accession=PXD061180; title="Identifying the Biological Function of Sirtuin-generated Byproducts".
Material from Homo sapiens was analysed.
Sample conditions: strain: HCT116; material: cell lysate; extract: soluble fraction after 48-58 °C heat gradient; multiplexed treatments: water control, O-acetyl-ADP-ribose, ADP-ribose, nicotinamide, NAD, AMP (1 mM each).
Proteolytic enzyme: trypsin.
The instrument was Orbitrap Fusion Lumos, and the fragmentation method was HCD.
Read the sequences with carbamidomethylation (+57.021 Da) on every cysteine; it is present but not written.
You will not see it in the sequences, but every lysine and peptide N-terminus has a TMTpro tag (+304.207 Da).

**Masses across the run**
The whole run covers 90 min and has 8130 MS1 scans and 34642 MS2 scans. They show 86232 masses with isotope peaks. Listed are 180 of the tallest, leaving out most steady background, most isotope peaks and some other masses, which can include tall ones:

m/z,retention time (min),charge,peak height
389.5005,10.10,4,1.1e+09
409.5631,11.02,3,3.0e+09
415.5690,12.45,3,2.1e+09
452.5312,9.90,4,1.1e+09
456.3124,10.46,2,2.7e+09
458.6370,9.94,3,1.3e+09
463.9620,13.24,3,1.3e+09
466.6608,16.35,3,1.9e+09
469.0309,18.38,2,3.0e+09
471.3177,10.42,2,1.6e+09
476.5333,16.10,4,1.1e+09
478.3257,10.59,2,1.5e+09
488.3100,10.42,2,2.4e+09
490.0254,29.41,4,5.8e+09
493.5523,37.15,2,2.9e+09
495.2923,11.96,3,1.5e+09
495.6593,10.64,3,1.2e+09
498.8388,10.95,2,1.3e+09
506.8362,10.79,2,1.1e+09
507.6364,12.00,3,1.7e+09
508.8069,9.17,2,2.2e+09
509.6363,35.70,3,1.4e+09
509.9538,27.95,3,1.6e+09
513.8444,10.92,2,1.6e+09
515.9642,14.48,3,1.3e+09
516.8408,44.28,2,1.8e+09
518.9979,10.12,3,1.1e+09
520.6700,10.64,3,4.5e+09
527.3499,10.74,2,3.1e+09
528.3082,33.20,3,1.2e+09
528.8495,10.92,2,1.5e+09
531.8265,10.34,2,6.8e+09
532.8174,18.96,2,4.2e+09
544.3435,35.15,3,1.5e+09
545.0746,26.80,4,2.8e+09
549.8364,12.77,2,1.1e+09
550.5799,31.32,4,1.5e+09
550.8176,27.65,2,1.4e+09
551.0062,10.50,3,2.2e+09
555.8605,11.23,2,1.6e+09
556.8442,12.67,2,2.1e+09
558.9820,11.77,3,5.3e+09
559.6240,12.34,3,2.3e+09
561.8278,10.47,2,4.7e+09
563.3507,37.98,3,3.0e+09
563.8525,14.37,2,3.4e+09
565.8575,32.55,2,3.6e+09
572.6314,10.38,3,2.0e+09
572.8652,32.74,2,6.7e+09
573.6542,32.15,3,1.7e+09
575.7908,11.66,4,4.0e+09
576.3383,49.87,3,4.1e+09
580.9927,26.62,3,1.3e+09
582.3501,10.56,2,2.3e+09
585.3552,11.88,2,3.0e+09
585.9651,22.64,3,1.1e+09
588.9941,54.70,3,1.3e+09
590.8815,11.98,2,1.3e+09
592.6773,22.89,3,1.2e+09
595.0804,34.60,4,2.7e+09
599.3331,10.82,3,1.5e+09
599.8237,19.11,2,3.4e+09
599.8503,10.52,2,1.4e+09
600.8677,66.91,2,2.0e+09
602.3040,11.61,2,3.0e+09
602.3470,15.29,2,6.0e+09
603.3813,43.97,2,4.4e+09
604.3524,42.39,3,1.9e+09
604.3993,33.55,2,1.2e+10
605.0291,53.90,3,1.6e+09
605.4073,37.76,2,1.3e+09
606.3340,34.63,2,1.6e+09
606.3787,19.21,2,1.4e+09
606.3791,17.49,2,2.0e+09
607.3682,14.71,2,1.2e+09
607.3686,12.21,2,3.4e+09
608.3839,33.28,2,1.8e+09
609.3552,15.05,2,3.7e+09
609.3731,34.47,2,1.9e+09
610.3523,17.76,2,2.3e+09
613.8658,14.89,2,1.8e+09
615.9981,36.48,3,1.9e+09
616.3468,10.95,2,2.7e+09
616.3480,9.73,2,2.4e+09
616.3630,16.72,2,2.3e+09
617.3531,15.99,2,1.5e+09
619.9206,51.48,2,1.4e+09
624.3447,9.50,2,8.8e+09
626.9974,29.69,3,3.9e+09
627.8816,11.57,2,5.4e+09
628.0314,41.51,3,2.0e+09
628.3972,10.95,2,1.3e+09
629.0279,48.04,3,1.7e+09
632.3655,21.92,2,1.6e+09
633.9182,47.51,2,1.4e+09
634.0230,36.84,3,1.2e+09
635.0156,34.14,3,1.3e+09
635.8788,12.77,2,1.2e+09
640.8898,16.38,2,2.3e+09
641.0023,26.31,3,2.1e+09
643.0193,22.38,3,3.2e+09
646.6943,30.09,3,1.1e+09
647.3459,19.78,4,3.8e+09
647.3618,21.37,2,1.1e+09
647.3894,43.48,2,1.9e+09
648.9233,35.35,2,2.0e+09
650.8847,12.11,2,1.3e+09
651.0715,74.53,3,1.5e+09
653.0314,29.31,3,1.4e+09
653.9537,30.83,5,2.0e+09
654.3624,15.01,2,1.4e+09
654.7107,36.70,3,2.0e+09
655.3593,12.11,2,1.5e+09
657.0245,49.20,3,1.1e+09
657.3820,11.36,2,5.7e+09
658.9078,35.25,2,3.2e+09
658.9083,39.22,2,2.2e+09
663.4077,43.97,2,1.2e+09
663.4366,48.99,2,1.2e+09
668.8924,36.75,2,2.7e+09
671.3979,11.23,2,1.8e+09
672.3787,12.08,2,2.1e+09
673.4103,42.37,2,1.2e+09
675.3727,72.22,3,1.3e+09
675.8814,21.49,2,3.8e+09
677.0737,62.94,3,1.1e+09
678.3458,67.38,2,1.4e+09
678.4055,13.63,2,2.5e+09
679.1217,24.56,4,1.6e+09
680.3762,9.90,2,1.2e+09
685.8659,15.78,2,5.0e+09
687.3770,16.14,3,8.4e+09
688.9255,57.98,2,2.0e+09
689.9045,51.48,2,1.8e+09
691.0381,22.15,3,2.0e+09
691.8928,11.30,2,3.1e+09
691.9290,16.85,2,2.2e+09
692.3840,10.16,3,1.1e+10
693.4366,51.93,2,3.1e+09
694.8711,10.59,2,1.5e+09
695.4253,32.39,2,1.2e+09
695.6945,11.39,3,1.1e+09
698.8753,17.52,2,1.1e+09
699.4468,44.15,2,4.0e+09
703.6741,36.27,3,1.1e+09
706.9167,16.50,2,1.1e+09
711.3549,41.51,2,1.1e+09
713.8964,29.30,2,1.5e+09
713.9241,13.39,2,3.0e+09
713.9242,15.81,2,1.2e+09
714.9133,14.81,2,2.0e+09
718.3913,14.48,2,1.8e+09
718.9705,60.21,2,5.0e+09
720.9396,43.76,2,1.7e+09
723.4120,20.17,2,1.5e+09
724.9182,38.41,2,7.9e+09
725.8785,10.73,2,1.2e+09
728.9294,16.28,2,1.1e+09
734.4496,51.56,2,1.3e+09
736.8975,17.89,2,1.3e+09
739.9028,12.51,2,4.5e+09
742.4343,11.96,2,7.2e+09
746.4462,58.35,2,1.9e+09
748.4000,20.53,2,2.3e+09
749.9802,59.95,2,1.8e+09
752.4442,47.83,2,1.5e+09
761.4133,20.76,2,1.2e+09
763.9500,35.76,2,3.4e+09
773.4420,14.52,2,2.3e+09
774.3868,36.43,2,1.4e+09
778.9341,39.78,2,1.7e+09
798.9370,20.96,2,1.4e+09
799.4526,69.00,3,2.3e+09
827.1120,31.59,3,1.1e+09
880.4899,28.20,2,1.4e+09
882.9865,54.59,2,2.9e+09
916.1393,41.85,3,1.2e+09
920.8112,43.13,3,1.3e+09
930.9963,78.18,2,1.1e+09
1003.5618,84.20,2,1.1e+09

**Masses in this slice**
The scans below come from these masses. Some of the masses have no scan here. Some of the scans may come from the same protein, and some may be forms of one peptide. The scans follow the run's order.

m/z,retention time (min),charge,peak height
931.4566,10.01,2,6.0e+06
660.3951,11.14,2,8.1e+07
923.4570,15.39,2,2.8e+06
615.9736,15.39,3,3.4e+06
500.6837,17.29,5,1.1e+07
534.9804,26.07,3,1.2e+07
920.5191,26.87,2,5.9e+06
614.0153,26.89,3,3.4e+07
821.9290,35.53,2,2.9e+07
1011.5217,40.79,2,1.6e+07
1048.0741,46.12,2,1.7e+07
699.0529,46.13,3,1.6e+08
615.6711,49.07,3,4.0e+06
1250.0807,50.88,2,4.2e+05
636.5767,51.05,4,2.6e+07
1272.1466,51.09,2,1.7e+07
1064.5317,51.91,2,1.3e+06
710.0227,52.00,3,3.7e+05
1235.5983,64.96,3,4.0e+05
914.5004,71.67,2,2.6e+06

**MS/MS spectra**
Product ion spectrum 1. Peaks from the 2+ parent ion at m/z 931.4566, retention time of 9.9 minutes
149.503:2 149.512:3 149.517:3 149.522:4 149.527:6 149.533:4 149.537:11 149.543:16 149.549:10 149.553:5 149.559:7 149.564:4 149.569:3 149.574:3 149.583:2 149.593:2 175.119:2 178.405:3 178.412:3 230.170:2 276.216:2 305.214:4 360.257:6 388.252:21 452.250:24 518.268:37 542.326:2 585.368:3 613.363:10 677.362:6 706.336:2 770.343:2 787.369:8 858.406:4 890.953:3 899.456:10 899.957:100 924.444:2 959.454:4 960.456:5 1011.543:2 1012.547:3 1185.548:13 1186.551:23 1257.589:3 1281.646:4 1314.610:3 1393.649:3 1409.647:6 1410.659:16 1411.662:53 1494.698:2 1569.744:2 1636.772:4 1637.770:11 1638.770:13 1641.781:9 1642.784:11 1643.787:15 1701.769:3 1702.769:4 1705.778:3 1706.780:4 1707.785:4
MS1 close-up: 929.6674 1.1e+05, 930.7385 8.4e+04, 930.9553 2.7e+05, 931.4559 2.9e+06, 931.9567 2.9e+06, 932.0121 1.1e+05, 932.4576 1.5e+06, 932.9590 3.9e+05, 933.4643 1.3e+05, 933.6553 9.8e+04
Peptide candidates:
  M[Oxidation]PGAPETAPGDGAGASR, 90%
Source protein: Rho-associated protein kinase 2 (ROCK2, O75116)
Assignments:
| m/z | ion |
|---|---|
| 518.268 | y6 |
| 452.250 | b1 |
| 1410.659 | y16 |
| 1185.548 | y13 |
| 899.456 | precursor-CH4SO^2+ |
| 613.363 | b4-CH4SO |
| 787.369 | y9 |
| 677.362 | b4 |
| 960.456 | y11 M+1 |
| 305.214 | cleaved tag |
| 959.454 | y11 |
| 858.406 | y10 |
| 542.326 | b3-CH4SO |
| 175.119 | y1 |
| 770.343 | y9-NH3 |
| 1011.543 | b8-CH4SO |

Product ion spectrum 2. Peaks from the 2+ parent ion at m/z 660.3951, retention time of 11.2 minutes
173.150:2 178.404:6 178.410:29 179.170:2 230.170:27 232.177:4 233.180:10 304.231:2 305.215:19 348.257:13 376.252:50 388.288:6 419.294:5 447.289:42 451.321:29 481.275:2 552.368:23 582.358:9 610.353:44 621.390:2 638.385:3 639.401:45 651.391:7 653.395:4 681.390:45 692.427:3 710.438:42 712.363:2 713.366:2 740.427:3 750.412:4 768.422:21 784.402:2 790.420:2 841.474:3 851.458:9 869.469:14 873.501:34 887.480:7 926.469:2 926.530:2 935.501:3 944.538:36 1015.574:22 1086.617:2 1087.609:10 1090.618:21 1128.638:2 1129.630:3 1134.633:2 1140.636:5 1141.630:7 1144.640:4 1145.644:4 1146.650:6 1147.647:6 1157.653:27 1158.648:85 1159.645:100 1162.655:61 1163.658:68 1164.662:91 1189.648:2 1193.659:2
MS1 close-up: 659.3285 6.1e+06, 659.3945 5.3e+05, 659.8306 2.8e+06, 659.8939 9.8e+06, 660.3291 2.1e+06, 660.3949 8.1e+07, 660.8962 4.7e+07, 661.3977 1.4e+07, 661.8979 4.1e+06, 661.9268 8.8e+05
Peptide candidates:
  AAYASTK, 99%
Source protein: Perilipin-3 (PLIN3, O60664)
Assignments:
| m/z | ion |
|---|---|
| 376.252 | b1 |
| 681.390 | b4 |
| 639.401 | y3 |
| 610.353 | b3 |
| 447.289 | b2 |
| 710.438 | y4 |
| 944.538 | y6 |
| 873.501 | y5 |
| 451.321 | y1 |
| 552.368 | y2 |
| 768.422 | b5 |
| 305.215 | cleaved tag |
| 869.469 | b6 |
| 348.257 | a1 |
| 582.358 | a3 |
| 851.458 | b6-H2O |
| 651.391 | precursor-H2O^2+ |
| 419.294 | a2 |
| 750.412 | b5-H2O |
| 653.395 | a4 |
| 692.427 | y4-H2O |
| 841.474 | a6 |
| 740.427 | a5 |
| 621.390 | y3-H2O |
| 926.530 | y6-H2O |

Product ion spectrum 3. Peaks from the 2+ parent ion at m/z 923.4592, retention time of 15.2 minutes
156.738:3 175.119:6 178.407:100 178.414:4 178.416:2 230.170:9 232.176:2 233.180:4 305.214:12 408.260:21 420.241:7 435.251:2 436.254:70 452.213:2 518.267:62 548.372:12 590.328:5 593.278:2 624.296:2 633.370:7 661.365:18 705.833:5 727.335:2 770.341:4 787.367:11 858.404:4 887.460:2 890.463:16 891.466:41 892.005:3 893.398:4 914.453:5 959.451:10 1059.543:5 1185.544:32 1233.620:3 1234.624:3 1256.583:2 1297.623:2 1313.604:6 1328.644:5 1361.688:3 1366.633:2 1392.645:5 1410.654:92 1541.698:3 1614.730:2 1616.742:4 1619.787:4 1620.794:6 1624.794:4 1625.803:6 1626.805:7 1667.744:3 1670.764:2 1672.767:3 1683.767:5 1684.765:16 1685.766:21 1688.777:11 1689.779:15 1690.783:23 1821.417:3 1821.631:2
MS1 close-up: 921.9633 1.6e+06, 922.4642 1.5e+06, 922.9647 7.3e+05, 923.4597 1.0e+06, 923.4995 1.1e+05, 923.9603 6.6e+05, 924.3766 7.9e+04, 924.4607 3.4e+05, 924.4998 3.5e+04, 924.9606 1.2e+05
Relative to scan 1, the neutral mass is about 15.99 Da lighter. The peaks in common include scan 1's y1, y6, y9, y10, y11, y13 and y16. Moved by the same mass: that scan's b1 to 436.254, b4 to 661.365.
Peptide candidates:
  MPGAPETAPGDGAGASR, 99%
Source protein: Rho-associated protein kinase 2 (ROCK2, O75116)
Assignments:
| m/z | ion |
|---|---|
| 1410.654 | y16 |
| 436.254 | b1 |
| 518.267 | y6 |
| 1185.544 | y13 |
| 408.260 | a1 |
| 661.365 | b4 |
| 305.214 | cleaved tag |
| 787.367 | y9 |
| 959.451 | y11 |
| 633.370 | a4 |
| 175.119 | y1 |
| 1313.604 | y15 |
| 590.328 | b3 |
| 1059.543 | b8 |
| 1392.645 | y16-H2O |
| 1328.644 | b11 |
| 705.833 | y16^2+ |
| 914.453 | precursor-H2O^2+ |
| 858.404 | y10 |
| 770.341 | y9-NH3 |
| 887.460 | b6 |
| 1256.583 | y14 |
| 593.278 | y13^2+ |
| 452.213 | int PGAPE |

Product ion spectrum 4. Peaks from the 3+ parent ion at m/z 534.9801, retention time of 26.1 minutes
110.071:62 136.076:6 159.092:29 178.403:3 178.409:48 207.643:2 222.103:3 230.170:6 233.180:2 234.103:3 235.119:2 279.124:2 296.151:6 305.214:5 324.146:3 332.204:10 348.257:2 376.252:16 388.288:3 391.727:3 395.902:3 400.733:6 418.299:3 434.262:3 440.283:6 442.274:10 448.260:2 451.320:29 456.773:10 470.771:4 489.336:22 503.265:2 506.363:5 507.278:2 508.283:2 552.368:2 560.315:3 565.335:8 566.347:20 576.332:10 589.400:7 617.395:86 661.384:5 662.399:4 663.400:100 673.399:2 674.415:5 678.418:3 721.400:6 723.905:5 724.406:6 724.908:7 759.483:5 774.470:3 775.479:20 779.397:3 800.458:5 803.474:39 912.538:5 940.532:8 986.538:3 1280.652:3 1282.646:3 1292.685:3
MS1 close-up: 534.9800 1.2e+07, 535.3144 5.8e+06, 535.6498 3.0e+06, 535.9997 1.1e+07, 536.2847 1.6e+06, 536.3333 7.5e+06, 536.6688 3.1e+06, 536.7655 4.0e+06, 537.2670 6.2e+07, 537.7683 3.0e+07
Peptide candidates:
  ALQWHPDK, 99%
Source protein: DnaJ homolog subfamily B member 2 (DNAJB2, P25686)
Assignments:
| m/z | ion |
|---|---|
| 663.400 | y3 |
| 617.395 | b3 |
| 110.071 | imm H |
| 803.474 | b4 |
| 451.320 | y1 |
| 159.092 | imm W |
| 489.336 | b2 |
| 775.479 | a4 |
| 566.347 | y2 |
| 376.252 | b1 |
| 332.204 | y3^2+ |
| 940.532 | b5 |
| 589.400 | a3 |
| 296.151 | int WH-CO |
| 400.733 | y4^2+ |
| 305.214 | cleaved tag |
| 800.458 | y4 |
| 912.538 | a5 |
| 470.771 | b5^2+ |
| 391.727 | y4-H2O^2+ |
| 324.146 | int WH |
| 986.538 | y5 |
| 235.119 | int HP |
| 348.257 | a1 |

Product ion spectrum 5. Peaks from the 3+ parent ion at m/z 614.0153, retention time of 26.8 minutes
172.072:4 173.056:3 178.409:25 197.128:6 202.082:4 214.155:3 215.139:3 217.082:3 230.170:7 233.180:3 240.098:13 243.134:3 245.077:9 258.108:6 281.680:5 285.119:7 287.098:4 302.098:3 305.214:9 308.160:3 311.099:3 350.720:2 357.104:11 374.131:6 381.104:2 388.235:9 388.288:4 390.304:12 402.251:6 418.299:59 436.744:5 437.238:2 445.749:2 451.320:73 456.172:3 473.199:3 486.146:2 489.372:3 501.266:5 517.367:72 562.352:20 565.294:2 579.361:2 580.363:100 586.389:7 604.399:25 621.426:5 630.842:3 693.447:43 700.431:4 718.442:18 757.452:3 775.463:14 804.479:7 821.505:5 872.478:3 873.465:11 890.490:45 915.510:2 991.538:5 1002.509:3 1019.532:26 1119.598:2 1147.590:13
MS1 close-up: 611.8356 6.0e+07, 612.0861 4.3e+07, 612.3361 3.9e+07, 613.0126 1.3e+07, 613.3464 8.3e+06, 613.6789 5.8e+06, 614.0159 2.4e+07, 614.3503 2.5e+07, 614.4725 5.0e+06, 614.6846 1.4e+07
Peptide candidates:
  IVSNGDEQLEK, 99%
Source protein: Rab GTPase-activating protein 1-like (RABGAP1L, Q5R372)
Assignments:
| m/z | ion |
|---|---|
| 580.363 | y2 |
| 451.320 | y1 |
| 517.367 | b2 |
| 418.299 | b1 |
| 890.490 | b6 |
| 693.447 | y3 |
| 1019.532 | b7 |
| 604.399 | b3 |
| 562.352 | y2-H2O |
| 718.442 | b4 |
| 775.463 | b5 |
| 1147.590 | b8 |
| 240.098 | int EQ-H2O |
| 390.304 | a1 |
| 873.465 | b6-NH3 |
| 305.214 | cleaved tag |
| 245.077 | int DE |
| 804.479 | y4-NH3 |
| 586.389 | b3-H2O |
| 374.131 | int SNGD |
| 402.251 | y4-H2O^2+ |
| 258.108 | int EQ |
| 991.538 | a7 |
| 281.680 | y2-H2O^2+ |
| 821.505 | y4 |
| 700.431 | b4-H2O |
| 172.072 | int NG |
| 202.082 | int SN |
| 287.098 | int NGD |
| 302.098 | int GDE |
| 489.372 | a2 |
| 173.056 | int GD |
| 215.139 | int LE-CO |
| 217.082 | int DE-CO |
| 1002.509 | b7-NH3 |
| 243.134 | int LE |
| 872.478 | b6-H2O |
| 757.452 | b5-H2O |
| 1119.598 | a8 |

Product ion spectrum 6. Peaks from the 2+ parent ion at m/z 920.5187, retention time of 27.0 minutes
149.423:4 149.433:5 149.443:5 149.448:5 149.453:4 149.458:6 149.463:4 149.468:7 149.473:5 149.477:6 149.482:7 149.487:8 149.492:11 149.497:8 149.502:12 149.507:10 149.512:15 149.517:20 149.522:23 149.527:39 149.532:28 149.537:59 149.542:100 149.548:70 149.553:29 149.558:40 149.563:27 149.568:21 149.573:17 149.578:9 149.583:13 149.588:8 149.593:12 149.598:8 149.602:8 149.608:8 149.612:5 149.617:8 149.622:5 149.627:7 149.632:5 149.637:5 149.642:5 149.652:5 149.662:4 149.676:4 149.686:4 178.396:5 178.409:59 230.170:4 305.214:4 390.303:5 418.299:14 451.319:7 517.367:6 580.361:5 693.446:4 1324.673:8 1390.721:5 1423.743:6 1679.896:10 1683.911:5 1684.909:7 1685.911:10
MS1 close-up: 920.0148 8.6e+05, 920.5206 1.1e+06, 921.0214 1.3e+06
Same neutral mass as scan 5, in a different charge state and at about the same time. Shared peaks include that scan's b1, b2, y1, y2 and y3.
Peptide candidates:
  IVSNGDEQLEK, 90%
Source protein: Rab GTPase-activating protein 1-like (RABGAP1L, Q5R372)
Assignments:
| m/z | ion |
|---|---|
| 418.299 | b1 |
| 451.319 | y1 |
| 517.367 | b2 |
| 390.303 | a1 |
| 580.361 | y2 |
| 305.214 | cleaved tag |
| 693.446 | y3 |

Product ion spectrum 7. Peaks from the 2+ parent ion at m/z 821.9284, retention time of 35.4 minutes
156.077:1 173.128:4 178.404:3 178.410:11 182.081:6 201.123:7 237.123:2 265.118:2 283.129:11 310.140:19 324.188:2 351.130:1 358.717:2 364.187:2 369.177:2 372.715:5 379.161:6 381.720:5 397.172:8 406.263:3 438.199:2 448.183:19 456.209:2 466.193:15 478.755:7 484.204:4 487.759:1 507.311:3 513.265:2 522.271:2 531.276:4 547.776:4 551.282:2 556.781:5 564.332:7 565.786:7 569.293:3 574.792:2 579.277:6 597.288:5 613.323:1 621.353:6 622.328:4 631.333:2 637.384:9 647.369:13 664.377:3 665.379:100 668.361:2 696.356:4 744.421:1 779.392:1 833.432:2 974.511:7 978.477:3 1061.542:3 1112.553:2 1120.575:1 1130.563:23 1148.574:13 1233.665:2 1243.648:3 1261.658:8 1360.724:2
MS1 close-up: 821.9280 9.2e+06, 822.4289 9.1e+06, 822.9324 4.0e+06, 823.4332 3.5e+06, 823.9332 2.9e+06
Peptide candidates:
  TTGTPPDSSLVTY, 99%
Source protein: Dynactin subunit 2 (DCTN2, Q13561)
Assignments:
| m/z | ion |
|---|---|
| 665.379 | b4 |
| 1130.563 | b9-H2O |
| 310.140 | int PPD |
| 647.369 | b4-H2O |
| 1148.574 | b9 |
| 283.129 | y2 |
| 637.384 | a4 |
| 1261.658 | b10 |
| 397.172 | int PPDS |
| 564.332 | b3 |
| 201.123 | int SL |
| 974.511 | b7 |
| 182.081 | y1 |
| 597.288 | int PPDSSL |
| 484.204 | int PPDSS |
| 173.128 | int SL-CO |
| 406.263 | b1 |
| 1061.542 | b8 |
| 507.311 | b2 |
| 978.477 | y9 |
| 1243.648 | b10-H2O |
| 1233.665 | a10 |
| 1360.724 | b11 |
| 265.118 | y2-H2O |
| 364.187 | y3-H2O |
| 1120.575 | a9 |
| 744.421 | b5-H2O |

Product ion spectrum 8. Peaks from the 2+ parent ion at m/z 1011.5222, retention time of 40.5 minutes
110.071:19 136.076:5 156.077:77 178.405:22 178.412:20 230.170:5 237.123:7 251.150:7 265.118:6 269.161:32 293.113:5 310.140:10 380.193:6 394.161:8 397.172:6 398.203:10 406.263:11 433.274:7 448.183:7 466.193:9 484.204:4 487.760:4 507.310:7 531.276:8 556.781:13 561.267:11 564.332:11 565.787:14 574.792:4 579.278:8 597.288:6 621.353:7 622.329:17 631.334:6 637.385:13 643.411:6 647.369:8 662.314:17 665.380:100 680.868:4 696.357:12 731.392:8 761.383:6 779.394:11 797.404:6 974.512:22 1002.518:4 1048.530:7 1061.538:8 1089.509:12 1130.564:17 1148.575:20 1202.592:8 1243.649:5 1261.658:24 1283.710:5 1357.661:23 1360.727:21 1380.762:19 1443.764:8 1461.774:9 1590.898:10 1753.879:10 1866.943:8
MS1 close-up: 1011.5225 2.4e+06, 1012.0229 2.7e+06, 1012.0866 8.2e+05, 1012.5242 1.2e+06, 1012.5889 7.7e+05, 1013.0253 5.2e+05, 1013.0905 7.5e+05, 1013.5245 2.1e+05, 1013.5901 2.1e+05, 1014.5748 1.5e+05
Relative to scan 7, this peptide measures about 379.19 Da heavier. The peaks in common include that scan's b2, b3, b4, b7, b8, b9, b10 and b11. Shifted by that mass: scan 7's y1 to 561.267 (y4 here), y2 to 662.314 (y5 here), y9 to 1357.661 (y12 here).
Peptide candidates:
  TTGTPPDSSLVTYELH, 99%
Source protein: Dynactin subunit 2 (DCTN2, Q13561)
Assignments:
| m/z | ion |
|---|---|
| 665.380 | b4 |
| 156.077 | y1 |
| 269.161 | y2 |
| 1261.658 | b10 |
| 1357.661 | y12 |
| 974.512 | b7 |
| 1360.727 | b11 |
| 1148.575 | b9 |
| 110.071 | imm H |
| 662.314 | y5 |
| 1130.564 | b9-H2O |
| 637.385 | a4 |
| 406.263 | b1 |
| 561.267 | y4 |
| 564.332 | b3 |
| 1753.879 | b14 |
| 398.203 | y3 |
| 310.140 | int PPD |
| 1461.774 | b12 |
| 394.161 | int TYE |
| 647.369 | b4-H2O |
| 1443.764 | b12-H2O |
| 1061.538 | b8 |
| 1048.530 | y9 |
| 507.310 | b2 |
| 251.150 | y2-H2O |
| 237.123 | int TY-CO |
| 597.288 | int PPDSSL |
| 761.383 | y6 |
| 265.118 | int TY |
| 380.193 | y3-H2O |
| 397.172 | int PPDS |
| 1243.649 | b10-H2O |
| 293.113 | int YE |
| 136.076 | imm Y |
| 1002.518 | precursor-H2O^2+ |
| 484.204 | int PPDSS |

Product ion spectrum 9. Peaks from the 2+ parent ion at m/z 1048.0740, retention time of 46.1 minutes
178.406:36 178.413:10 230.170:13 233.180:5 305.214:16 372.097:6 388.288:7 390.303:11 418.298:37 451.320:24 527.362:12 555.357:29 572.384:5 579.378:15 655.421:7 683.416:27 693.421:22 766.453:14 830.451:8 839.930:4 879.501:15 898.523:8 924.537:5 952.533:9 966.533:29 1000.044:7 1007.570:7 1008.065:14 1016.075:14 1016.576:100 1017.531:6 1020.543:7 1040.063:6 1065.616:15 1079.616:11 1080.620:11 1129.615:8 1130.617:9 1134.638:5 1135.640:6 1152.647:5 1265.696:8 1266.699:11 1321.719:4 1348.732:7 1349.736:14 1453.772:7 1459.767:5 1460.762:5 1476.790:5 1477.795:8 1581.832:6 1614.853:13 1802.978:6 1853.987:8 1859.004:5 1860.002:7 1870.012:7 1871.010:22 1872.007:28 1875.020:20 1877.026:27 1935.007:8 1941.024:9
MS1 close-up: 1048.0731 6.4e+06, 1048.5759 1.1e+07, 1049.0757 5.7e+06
Peptide candidates:
  LHQM[Oxidation]WLSWNQK, 99%
Source protein: Perilipin-3 (PLIN3, O60664)
Assignments:
| m/z | ion |
|---|---|
| 418.298 | b1 |
| 966.533 | y5 |
| 555.357 | b2 |
| 683.416 | b3 |
| 451.320 | y1 |
| 693.421 | y3 |
| 305.214 | cleaved tag |
| 579.378 | y2 |
| 879.501 | y4 |
| 1065.616 | b6-CH4SO |
| 766.453 | b4-CH4SO |
| 1016.075 | precursor-CH4SO^2+ |
| 527.362 | a2 |
| 390.303 | a1 |
| 1080.620 | y6 M+1 |
| 1079.616 | y6 |
| 1266.699 | y7 M+1 |
| 952.533 | b5-CH4SO |
| 1130.617 | b6 M+1 |
| 1265.696 | y7 |
| 1477.795 | y9-CH4SO M+1 |
| 830.451 | b4 |
| 1129.615 | b6 |
| 1348.732 | y8-CH4SO |
| 655.421 | a3 |
| 1152.647 | b7-CH4SO |
| 1476.790 | y9-CH4SO |

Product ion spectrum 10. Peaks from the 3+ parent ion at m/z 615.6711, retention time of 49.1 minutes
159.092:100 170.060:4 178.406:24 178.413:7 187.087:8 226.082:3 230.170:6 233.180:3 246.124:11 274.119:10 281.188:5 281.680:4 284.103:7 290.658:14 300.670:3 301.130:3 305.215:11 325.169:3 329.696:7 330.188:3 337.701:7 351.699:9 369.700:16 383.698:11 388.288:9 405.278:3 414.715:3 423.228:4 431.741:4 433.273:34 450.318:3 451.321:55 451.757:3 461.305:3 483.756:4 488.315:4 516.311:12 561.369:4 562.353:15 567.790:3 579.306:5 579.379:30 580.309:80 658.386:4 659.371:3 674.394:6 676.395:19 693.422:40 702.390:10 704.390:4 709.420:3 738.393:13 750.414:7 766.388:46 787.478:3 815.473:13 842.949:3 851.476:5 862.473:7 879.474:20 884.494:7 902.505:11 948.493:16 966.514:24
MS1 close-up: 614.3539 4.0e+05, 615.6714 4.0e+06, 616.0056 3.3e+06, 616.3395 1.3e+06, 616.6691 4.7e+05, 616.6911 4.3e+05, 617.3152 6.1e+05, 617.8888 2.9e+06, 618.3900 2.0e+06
Against scan 9, the neutral mass is about 250.14 Da lighter. Shared peaks include that scan's y1, y2 and y3. Moved by the same mass: scan 9's b3 to 433.273 (b1 here), b4 to 580.309 (b2 here), b6 to 879.474 (b4 here).
Peptide candidates:
  QM[Oxidation]WLSWNQK, 99%
Source protein: Perilipin-3 (PLIN3, O60664)
Assignments:
| m/z | ion |
|---|---|
| 159.092 | imm W |
| 580.309 | b2 |
| 451.321 | y1 |
| 766.388 | b3 |
| 693.422 | y3 |
| 433.273 | b1 |
| 579.379 | y2 |
| 966.514 | b5 |
| 879.474 | b4 |
| 676.395 | y3-NH3 |
| 948.493 | b5-H2O |
| 562.353 | y2-NH3 |
| 815.473 | b4-CH4SO |
| 738.393 | a3 |
| 516.311 | b2-CH4SO |
| 902.505 | b5-CH4SO |
| 305.215 | cleaved tag |
| 246.124 | int SW-CO |
| 702.390 | b3-CH4SO |
| 274.119 | int SW |
| 862.473 | y4-NH3 |
| 851.476 | a4 |
| 431.741 | y4-NH3^2+ |
| 281.680 | y2-NH3^2+ |
| 561.369 | y2-H2O |
| 405.278 | a1 |
| 301.130 | int WN |

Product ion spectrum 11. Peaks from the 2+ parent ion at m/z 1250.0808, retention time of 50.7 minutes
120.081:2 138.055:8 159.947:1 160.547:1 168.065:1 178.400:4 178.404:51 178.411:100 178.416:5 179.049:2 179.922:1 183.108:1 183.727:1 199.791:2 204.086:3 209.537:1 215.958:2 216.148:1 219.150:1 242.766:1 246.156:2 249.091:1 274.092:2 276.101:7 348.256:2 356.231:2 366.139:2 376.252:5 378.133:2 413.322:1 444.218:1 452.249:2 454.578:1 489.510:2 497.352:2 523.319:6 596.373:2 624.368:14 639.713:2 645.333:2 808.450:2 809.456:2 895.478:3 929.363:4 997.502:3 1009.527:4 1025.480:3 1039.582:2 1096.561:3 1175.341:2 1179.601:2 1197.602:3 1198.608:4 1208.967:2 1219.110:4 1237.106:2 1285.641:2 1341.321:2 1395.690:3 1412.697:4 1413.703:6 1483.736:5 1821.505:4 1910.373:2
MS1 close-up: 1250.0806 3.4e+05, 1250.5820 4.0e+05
Peptide candidates:
  AFTPSSNSTSQAGDM[Oxidation]ETLTFS, 99%
Source protein: Intraflagellar transport protein 46 homolog (IFT46, Q9NQC8)
Assignments:
| m/z | ion |
|---|---|
| 624.368 | b3 |
| 1413.703 | b11 M+1 |
| 523.319 | b2 |
| 376.252 | b1 |
| 1483.736 | b12 |
| 1412.697 | b11 |
| 1198.608 | b9 M+1 |
| 1009.527 | b7 |
| 1197.602 | b9 |
| 1096.561 | b8 |
| 895.478 | b6 |
| 596.373 | a3 |
| 1179.601 | b9-H2O |
| 809.456 | b5 M+1 |
| 348.256 | a1 |
| 808.450 | b5 |
| 120.081 | imm F |

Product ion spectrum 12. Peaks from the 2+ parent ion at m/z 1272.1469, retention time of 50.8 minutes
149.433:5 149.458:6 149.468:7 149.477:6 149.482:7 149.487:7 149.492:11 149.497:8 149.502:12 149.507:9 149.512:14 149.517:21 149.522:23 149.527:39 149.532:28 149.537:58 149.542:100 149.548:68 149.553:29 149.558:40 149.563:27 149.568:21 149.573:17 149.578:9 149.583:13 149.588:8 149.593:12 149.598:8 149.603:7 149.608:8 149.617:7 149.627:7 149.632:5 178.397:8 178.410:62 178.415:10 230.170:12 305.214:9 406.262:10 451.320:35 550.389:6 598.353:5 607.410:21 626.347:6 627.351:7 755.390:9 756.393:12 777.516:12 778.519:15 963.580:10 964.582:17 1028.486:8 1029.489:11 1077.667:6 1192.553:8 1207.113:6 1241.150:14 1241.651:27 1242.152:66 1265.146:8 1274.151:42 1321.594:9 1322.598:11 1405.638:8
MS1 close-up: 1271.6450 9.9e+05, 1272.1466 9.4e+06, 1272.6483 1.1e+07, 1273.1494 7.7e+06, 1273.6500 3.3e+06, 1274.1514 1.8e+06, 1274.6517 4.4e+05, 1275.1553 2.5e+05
Peptide candidates:
  TGYESGEYEM[Oxidation]LGEGLGVK, 90%
Source protein: Dynactin subunit 2 (DCTN2, Q13561)
Assignments:
| m/z | ion |
|---|---|
| 451.320 | y1 |
| 607.410 | y3 |
| 777.516 | y5 |
| 963.580 | y7 |
| 406.262 | b1 |
| 305.214 | cleaved tag |
| 755.390 | b4 |
| 1028.486 | b7 |
| 550.389 | y2 |
| 626.347 | b3 |
| 598.353 | a3 |

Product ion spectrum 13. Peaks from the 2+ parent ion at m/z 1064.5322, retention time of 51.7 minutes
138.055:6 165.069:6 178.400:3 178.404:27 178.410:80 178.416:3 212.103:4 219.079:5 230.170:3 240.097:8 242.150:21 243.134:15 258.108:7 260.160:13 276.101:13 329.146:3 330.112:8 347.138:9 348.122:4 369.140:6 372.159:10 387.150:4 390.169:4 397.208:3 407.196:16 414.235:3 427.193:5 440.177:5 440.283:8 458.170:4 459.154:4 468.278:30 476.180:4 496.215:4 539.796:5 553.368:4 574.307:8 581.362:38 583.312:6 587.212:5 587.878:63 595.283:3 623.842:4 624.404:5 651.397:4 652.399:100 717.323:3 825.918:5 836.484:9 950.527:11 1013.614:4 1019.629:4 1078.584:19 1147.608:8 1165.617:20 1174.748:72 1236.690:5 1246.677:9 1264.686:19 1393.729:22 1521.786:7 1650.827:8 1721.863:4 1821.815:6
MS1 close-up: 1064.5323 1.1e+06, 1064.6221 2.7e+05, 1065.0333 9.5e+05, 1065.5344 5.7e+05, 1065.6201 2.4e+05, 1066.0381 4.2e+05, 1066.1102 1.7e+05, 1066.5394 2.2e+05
Peptide candidates:
  YLAPSNQSVEQEAM[Oxidation]QL, 99%
Source protein: GPN-loop GTPase 2 (GPN2, Q9H9Y4)
Assignments:
| m/z | ion |
|---|---|
| 652.399 | b3 |
| 581.362 | b2 |
| 468.278 | b1 |
| 1393.729 | b10 |
| 242.150 | y2-H2O |
| 1165.617 | b8 |
| 1078.584 | b7 |
| 1264.686 | b9 |
| 407.196 | y3 |
| 243.134 | y2-NH3 |
| 260.160 | y2 |
| 276.101 | int M[Oxidation]Q |
| 950.527 | b6 |
| 1246.677 | b9-H2O |
| 347.138 | int AM[Oxidation]Q |
| 836.484 | b5 |
| 330.112 | int EAM[Oxidation]-H2O |
| 1650.827 | b12 |
| 440.283 | a1 |
| 240.097 | int EQ-H2O |
| 1147.608 | b8-H2O |
| 258.108 | int EQ |
| 1521.786 | b11 |
| 369.140 | int EQE-H2O |
| 427.193 | int PSNQ |
| 1236.690 | a9 |
| 219.079 | int AM[Oxidation] |
| 624.404 | a3 |
| 390.169 | y3-NH3 |
| 1721.863 | b13 |
| 348.122 | int EAM[Oxidation] |
| 476.180 | int QEAM[Oxidation] |
| 553.368 | a2 |
| 387.150 | int EQE |
| 329.146 | int QEA |
| 717.323 | y6-H2O |
| 414.235 | y4-CH4SO |

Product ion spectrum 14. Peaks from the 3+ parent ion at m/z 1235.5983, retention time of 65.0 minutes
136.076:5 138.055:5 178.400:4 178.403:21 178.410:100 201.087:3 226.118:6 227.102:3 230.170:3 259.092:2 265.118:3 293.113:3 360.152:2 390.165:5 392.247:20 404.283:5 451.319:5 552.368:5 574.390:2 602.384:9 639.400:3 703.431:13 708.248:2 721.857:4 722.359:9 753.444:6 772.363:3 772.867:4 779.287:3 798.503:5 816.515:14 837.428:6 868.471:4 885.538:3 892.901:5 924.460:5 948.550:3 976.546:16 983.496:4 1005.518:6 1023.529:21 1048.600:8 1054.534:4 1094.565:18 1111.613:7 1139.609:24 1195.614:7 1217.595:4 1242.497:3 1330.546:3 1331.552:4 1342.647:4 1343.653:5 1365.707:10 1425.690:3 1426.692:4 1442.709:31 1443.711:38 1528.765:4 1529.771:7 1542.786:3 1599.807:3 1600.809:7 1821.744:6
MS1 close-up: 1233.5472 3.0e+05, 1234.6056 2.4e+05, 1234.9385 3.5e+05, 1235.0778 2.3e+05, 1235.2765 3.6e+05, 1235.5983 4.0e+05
Peptide candidates:
  VSGSSDSVATM[Oxidation]NSEEFVLVPQ[Deamidated]YADDNSTK isolated at M+2, 40%
  VSGSSDSVATM[Oxidation]N[Deamidated]SEEFVLVPQYADDNSTK isolated at M+2, 35%
  VSGSSDSVATM[Oxidation]NSEEFVLVPQYADDNSTK isolated at M+3, 10%
The 1 Da shift has two readings: isotope or deamidation.
Source protein: Rab GTPase-activating protein 1-like (RABGAP1L, Q5R372)
Assignments (top candidate):
| m/z | ion |
|---|---|
| 1023.529 | b8 |
| 1094.565 | b9 |
| 1195.614 | b10 |
| 753.444 | y4 |
| 1005.518 | b8-H2O |
| 837.428 | b6 |
| 552.368 | y2 |
| 390.165 | int PQ[Deamidated]Y |
| 1343.653 | b11 M+1 |
| 924.460 | b7 |
| 404.283 | b1 |
| 136.076 | imm Y |
| 451.319 | y1 |
| 1217.595 | y8 |
| 983.496 | y6 |
| 1054.534 | y7 |
| 868.471 | y5 |
| 1342.647 | b11 |
| 1426.692 | y10-H2O M+1 |
| 639.400 | y3 |
| 1425.690 | y10-H2O |

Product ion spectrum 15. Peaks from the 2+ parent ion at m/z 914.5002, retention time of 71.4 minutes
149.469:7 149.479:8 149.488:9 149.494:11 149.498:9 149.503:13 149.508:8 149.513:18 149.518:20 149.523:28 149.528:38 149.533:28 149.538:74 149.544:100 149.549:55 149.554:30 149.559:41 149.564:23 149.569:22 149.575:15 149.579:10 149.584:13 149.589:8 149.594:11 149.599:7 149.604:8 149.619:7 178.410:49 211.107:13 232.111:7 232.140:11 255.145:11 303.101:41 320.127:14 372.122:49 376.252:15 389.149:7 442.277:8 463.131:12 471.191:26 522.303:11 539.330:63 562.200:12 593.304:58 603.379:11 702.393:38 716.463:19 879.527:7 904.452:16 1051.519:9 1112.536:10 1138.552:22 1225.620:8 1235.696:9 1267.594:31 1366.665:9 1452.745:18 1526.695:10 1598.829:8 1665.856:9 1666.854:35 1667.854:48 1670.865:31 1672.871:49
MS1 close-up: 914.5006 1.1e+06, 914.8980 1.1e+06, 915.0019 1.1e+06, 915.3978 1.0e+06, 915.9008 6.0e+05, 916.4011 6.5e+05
Peptide candidates:
  AGGLIYQLDSYAPR, 90%
Source protein: Trafficking protein particle complex subunit 4 (TRAPPC4, Q9Y296)
Assignments:
| m/z | ion |
|---|---|
| 593.304 | y5 |
| 716.463 | b5 |
| 1452.745 | y13 |
| 376.252 | b1 |
| 603.379 | b4 |
| 255.145 | y2-NH3 |
| 1112.536 | y9 |
| 1235.696 | b9 |
| 1225.620 | y10 |
| 879.527 | b6 |

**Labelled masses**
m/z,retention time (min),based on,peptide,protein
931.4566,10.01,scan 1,M[Oxidation]PGAPETAPGDGAGASR,ROCK2
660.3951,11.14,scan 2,AAYASTK,PLIN3
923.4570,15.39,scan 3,MPGAPETAPGDGAGASR,ROCK2
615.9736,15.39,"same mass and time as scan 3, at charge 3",MPGAPETAPGDGAGASR,ROCK2
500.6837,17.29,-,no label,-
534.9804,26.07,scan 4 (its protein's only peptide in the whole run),ALQWHPDK,DNAJB2 (rests on one peptide)
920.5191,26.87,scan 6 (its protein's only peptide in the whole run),IVSNGDEQLEK,RABGAP1L (rests on one peptide)
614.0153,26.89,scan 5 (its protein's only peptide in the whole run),IVSNGDEQLEK,RABGAP1L (rests on one peptide)
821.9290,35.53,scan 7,TTGTPPDSSLVTY,DCTN2
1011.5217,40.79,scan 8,TTGTPPDSSLVTYELH,DCTN2
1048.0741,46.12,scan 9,LHQM[Oxidation]WLSWNQK,PLIN3
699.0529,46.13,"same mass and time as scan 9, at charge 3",LHQM[Oxidation]WLSWNQK,PLIN3
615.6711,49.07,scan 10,QM[Oxidation]WLSWNQK,PLIN3
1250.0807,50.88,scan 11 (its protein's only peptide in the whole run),AFTPSSNSTSQAGDM[Oxidation]ETLTFS,IFT46 (rests on one peptide)
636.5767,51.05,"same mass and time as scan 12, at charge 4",TGYESGEYEM[Oxidation]LGEGLGVK,DCTN2
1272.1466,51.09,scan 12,TGYESGEYEM[Oxidation]LGEGLGVK,DCTN2
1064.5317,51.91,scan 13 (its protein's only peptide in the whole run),YLAPSNQSVEQEAM[Oxidation]QL,GPN2 (rests on one peptide)
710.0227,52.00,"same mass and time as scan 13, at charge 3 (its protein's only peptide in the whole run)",YLAPSNQSVEQEAM[Oxidation]QL,GPN2 (rests on one peptide)
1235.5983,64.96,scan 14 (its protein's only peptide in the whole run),VSGSSDSVATM[Oxidation]NSEEFVLVPQ[Deamidated]YADDNSTK isolated at M+2 (uncertain),RABGAP1L (rests on one peptide)
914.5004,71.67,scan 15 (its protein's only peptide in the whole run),AGGLIYQLDSYAPR,TRAPPC4 (rests on one peptide)

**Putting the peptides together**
- Scans 2, 9 and 10: 3 peptides of Perilipin-3 (PLIN3, O60664). These scans cover residues 44-50 and 297-307 of its 434 residues.
- Scans 5, 6 and 14: 2 peptides of Rab GTPase-activating protein 1-like (RABGAP1L, Q5R372). These scans cover residues 10-38 and 47-57 of its 815 residues.
- Scans 7, 8 and 12: 3 peptides of Dynactin subunit 2 (DCTN2, Q13561). These scans cover residues 79-96 and 195-210 of its 401 residues.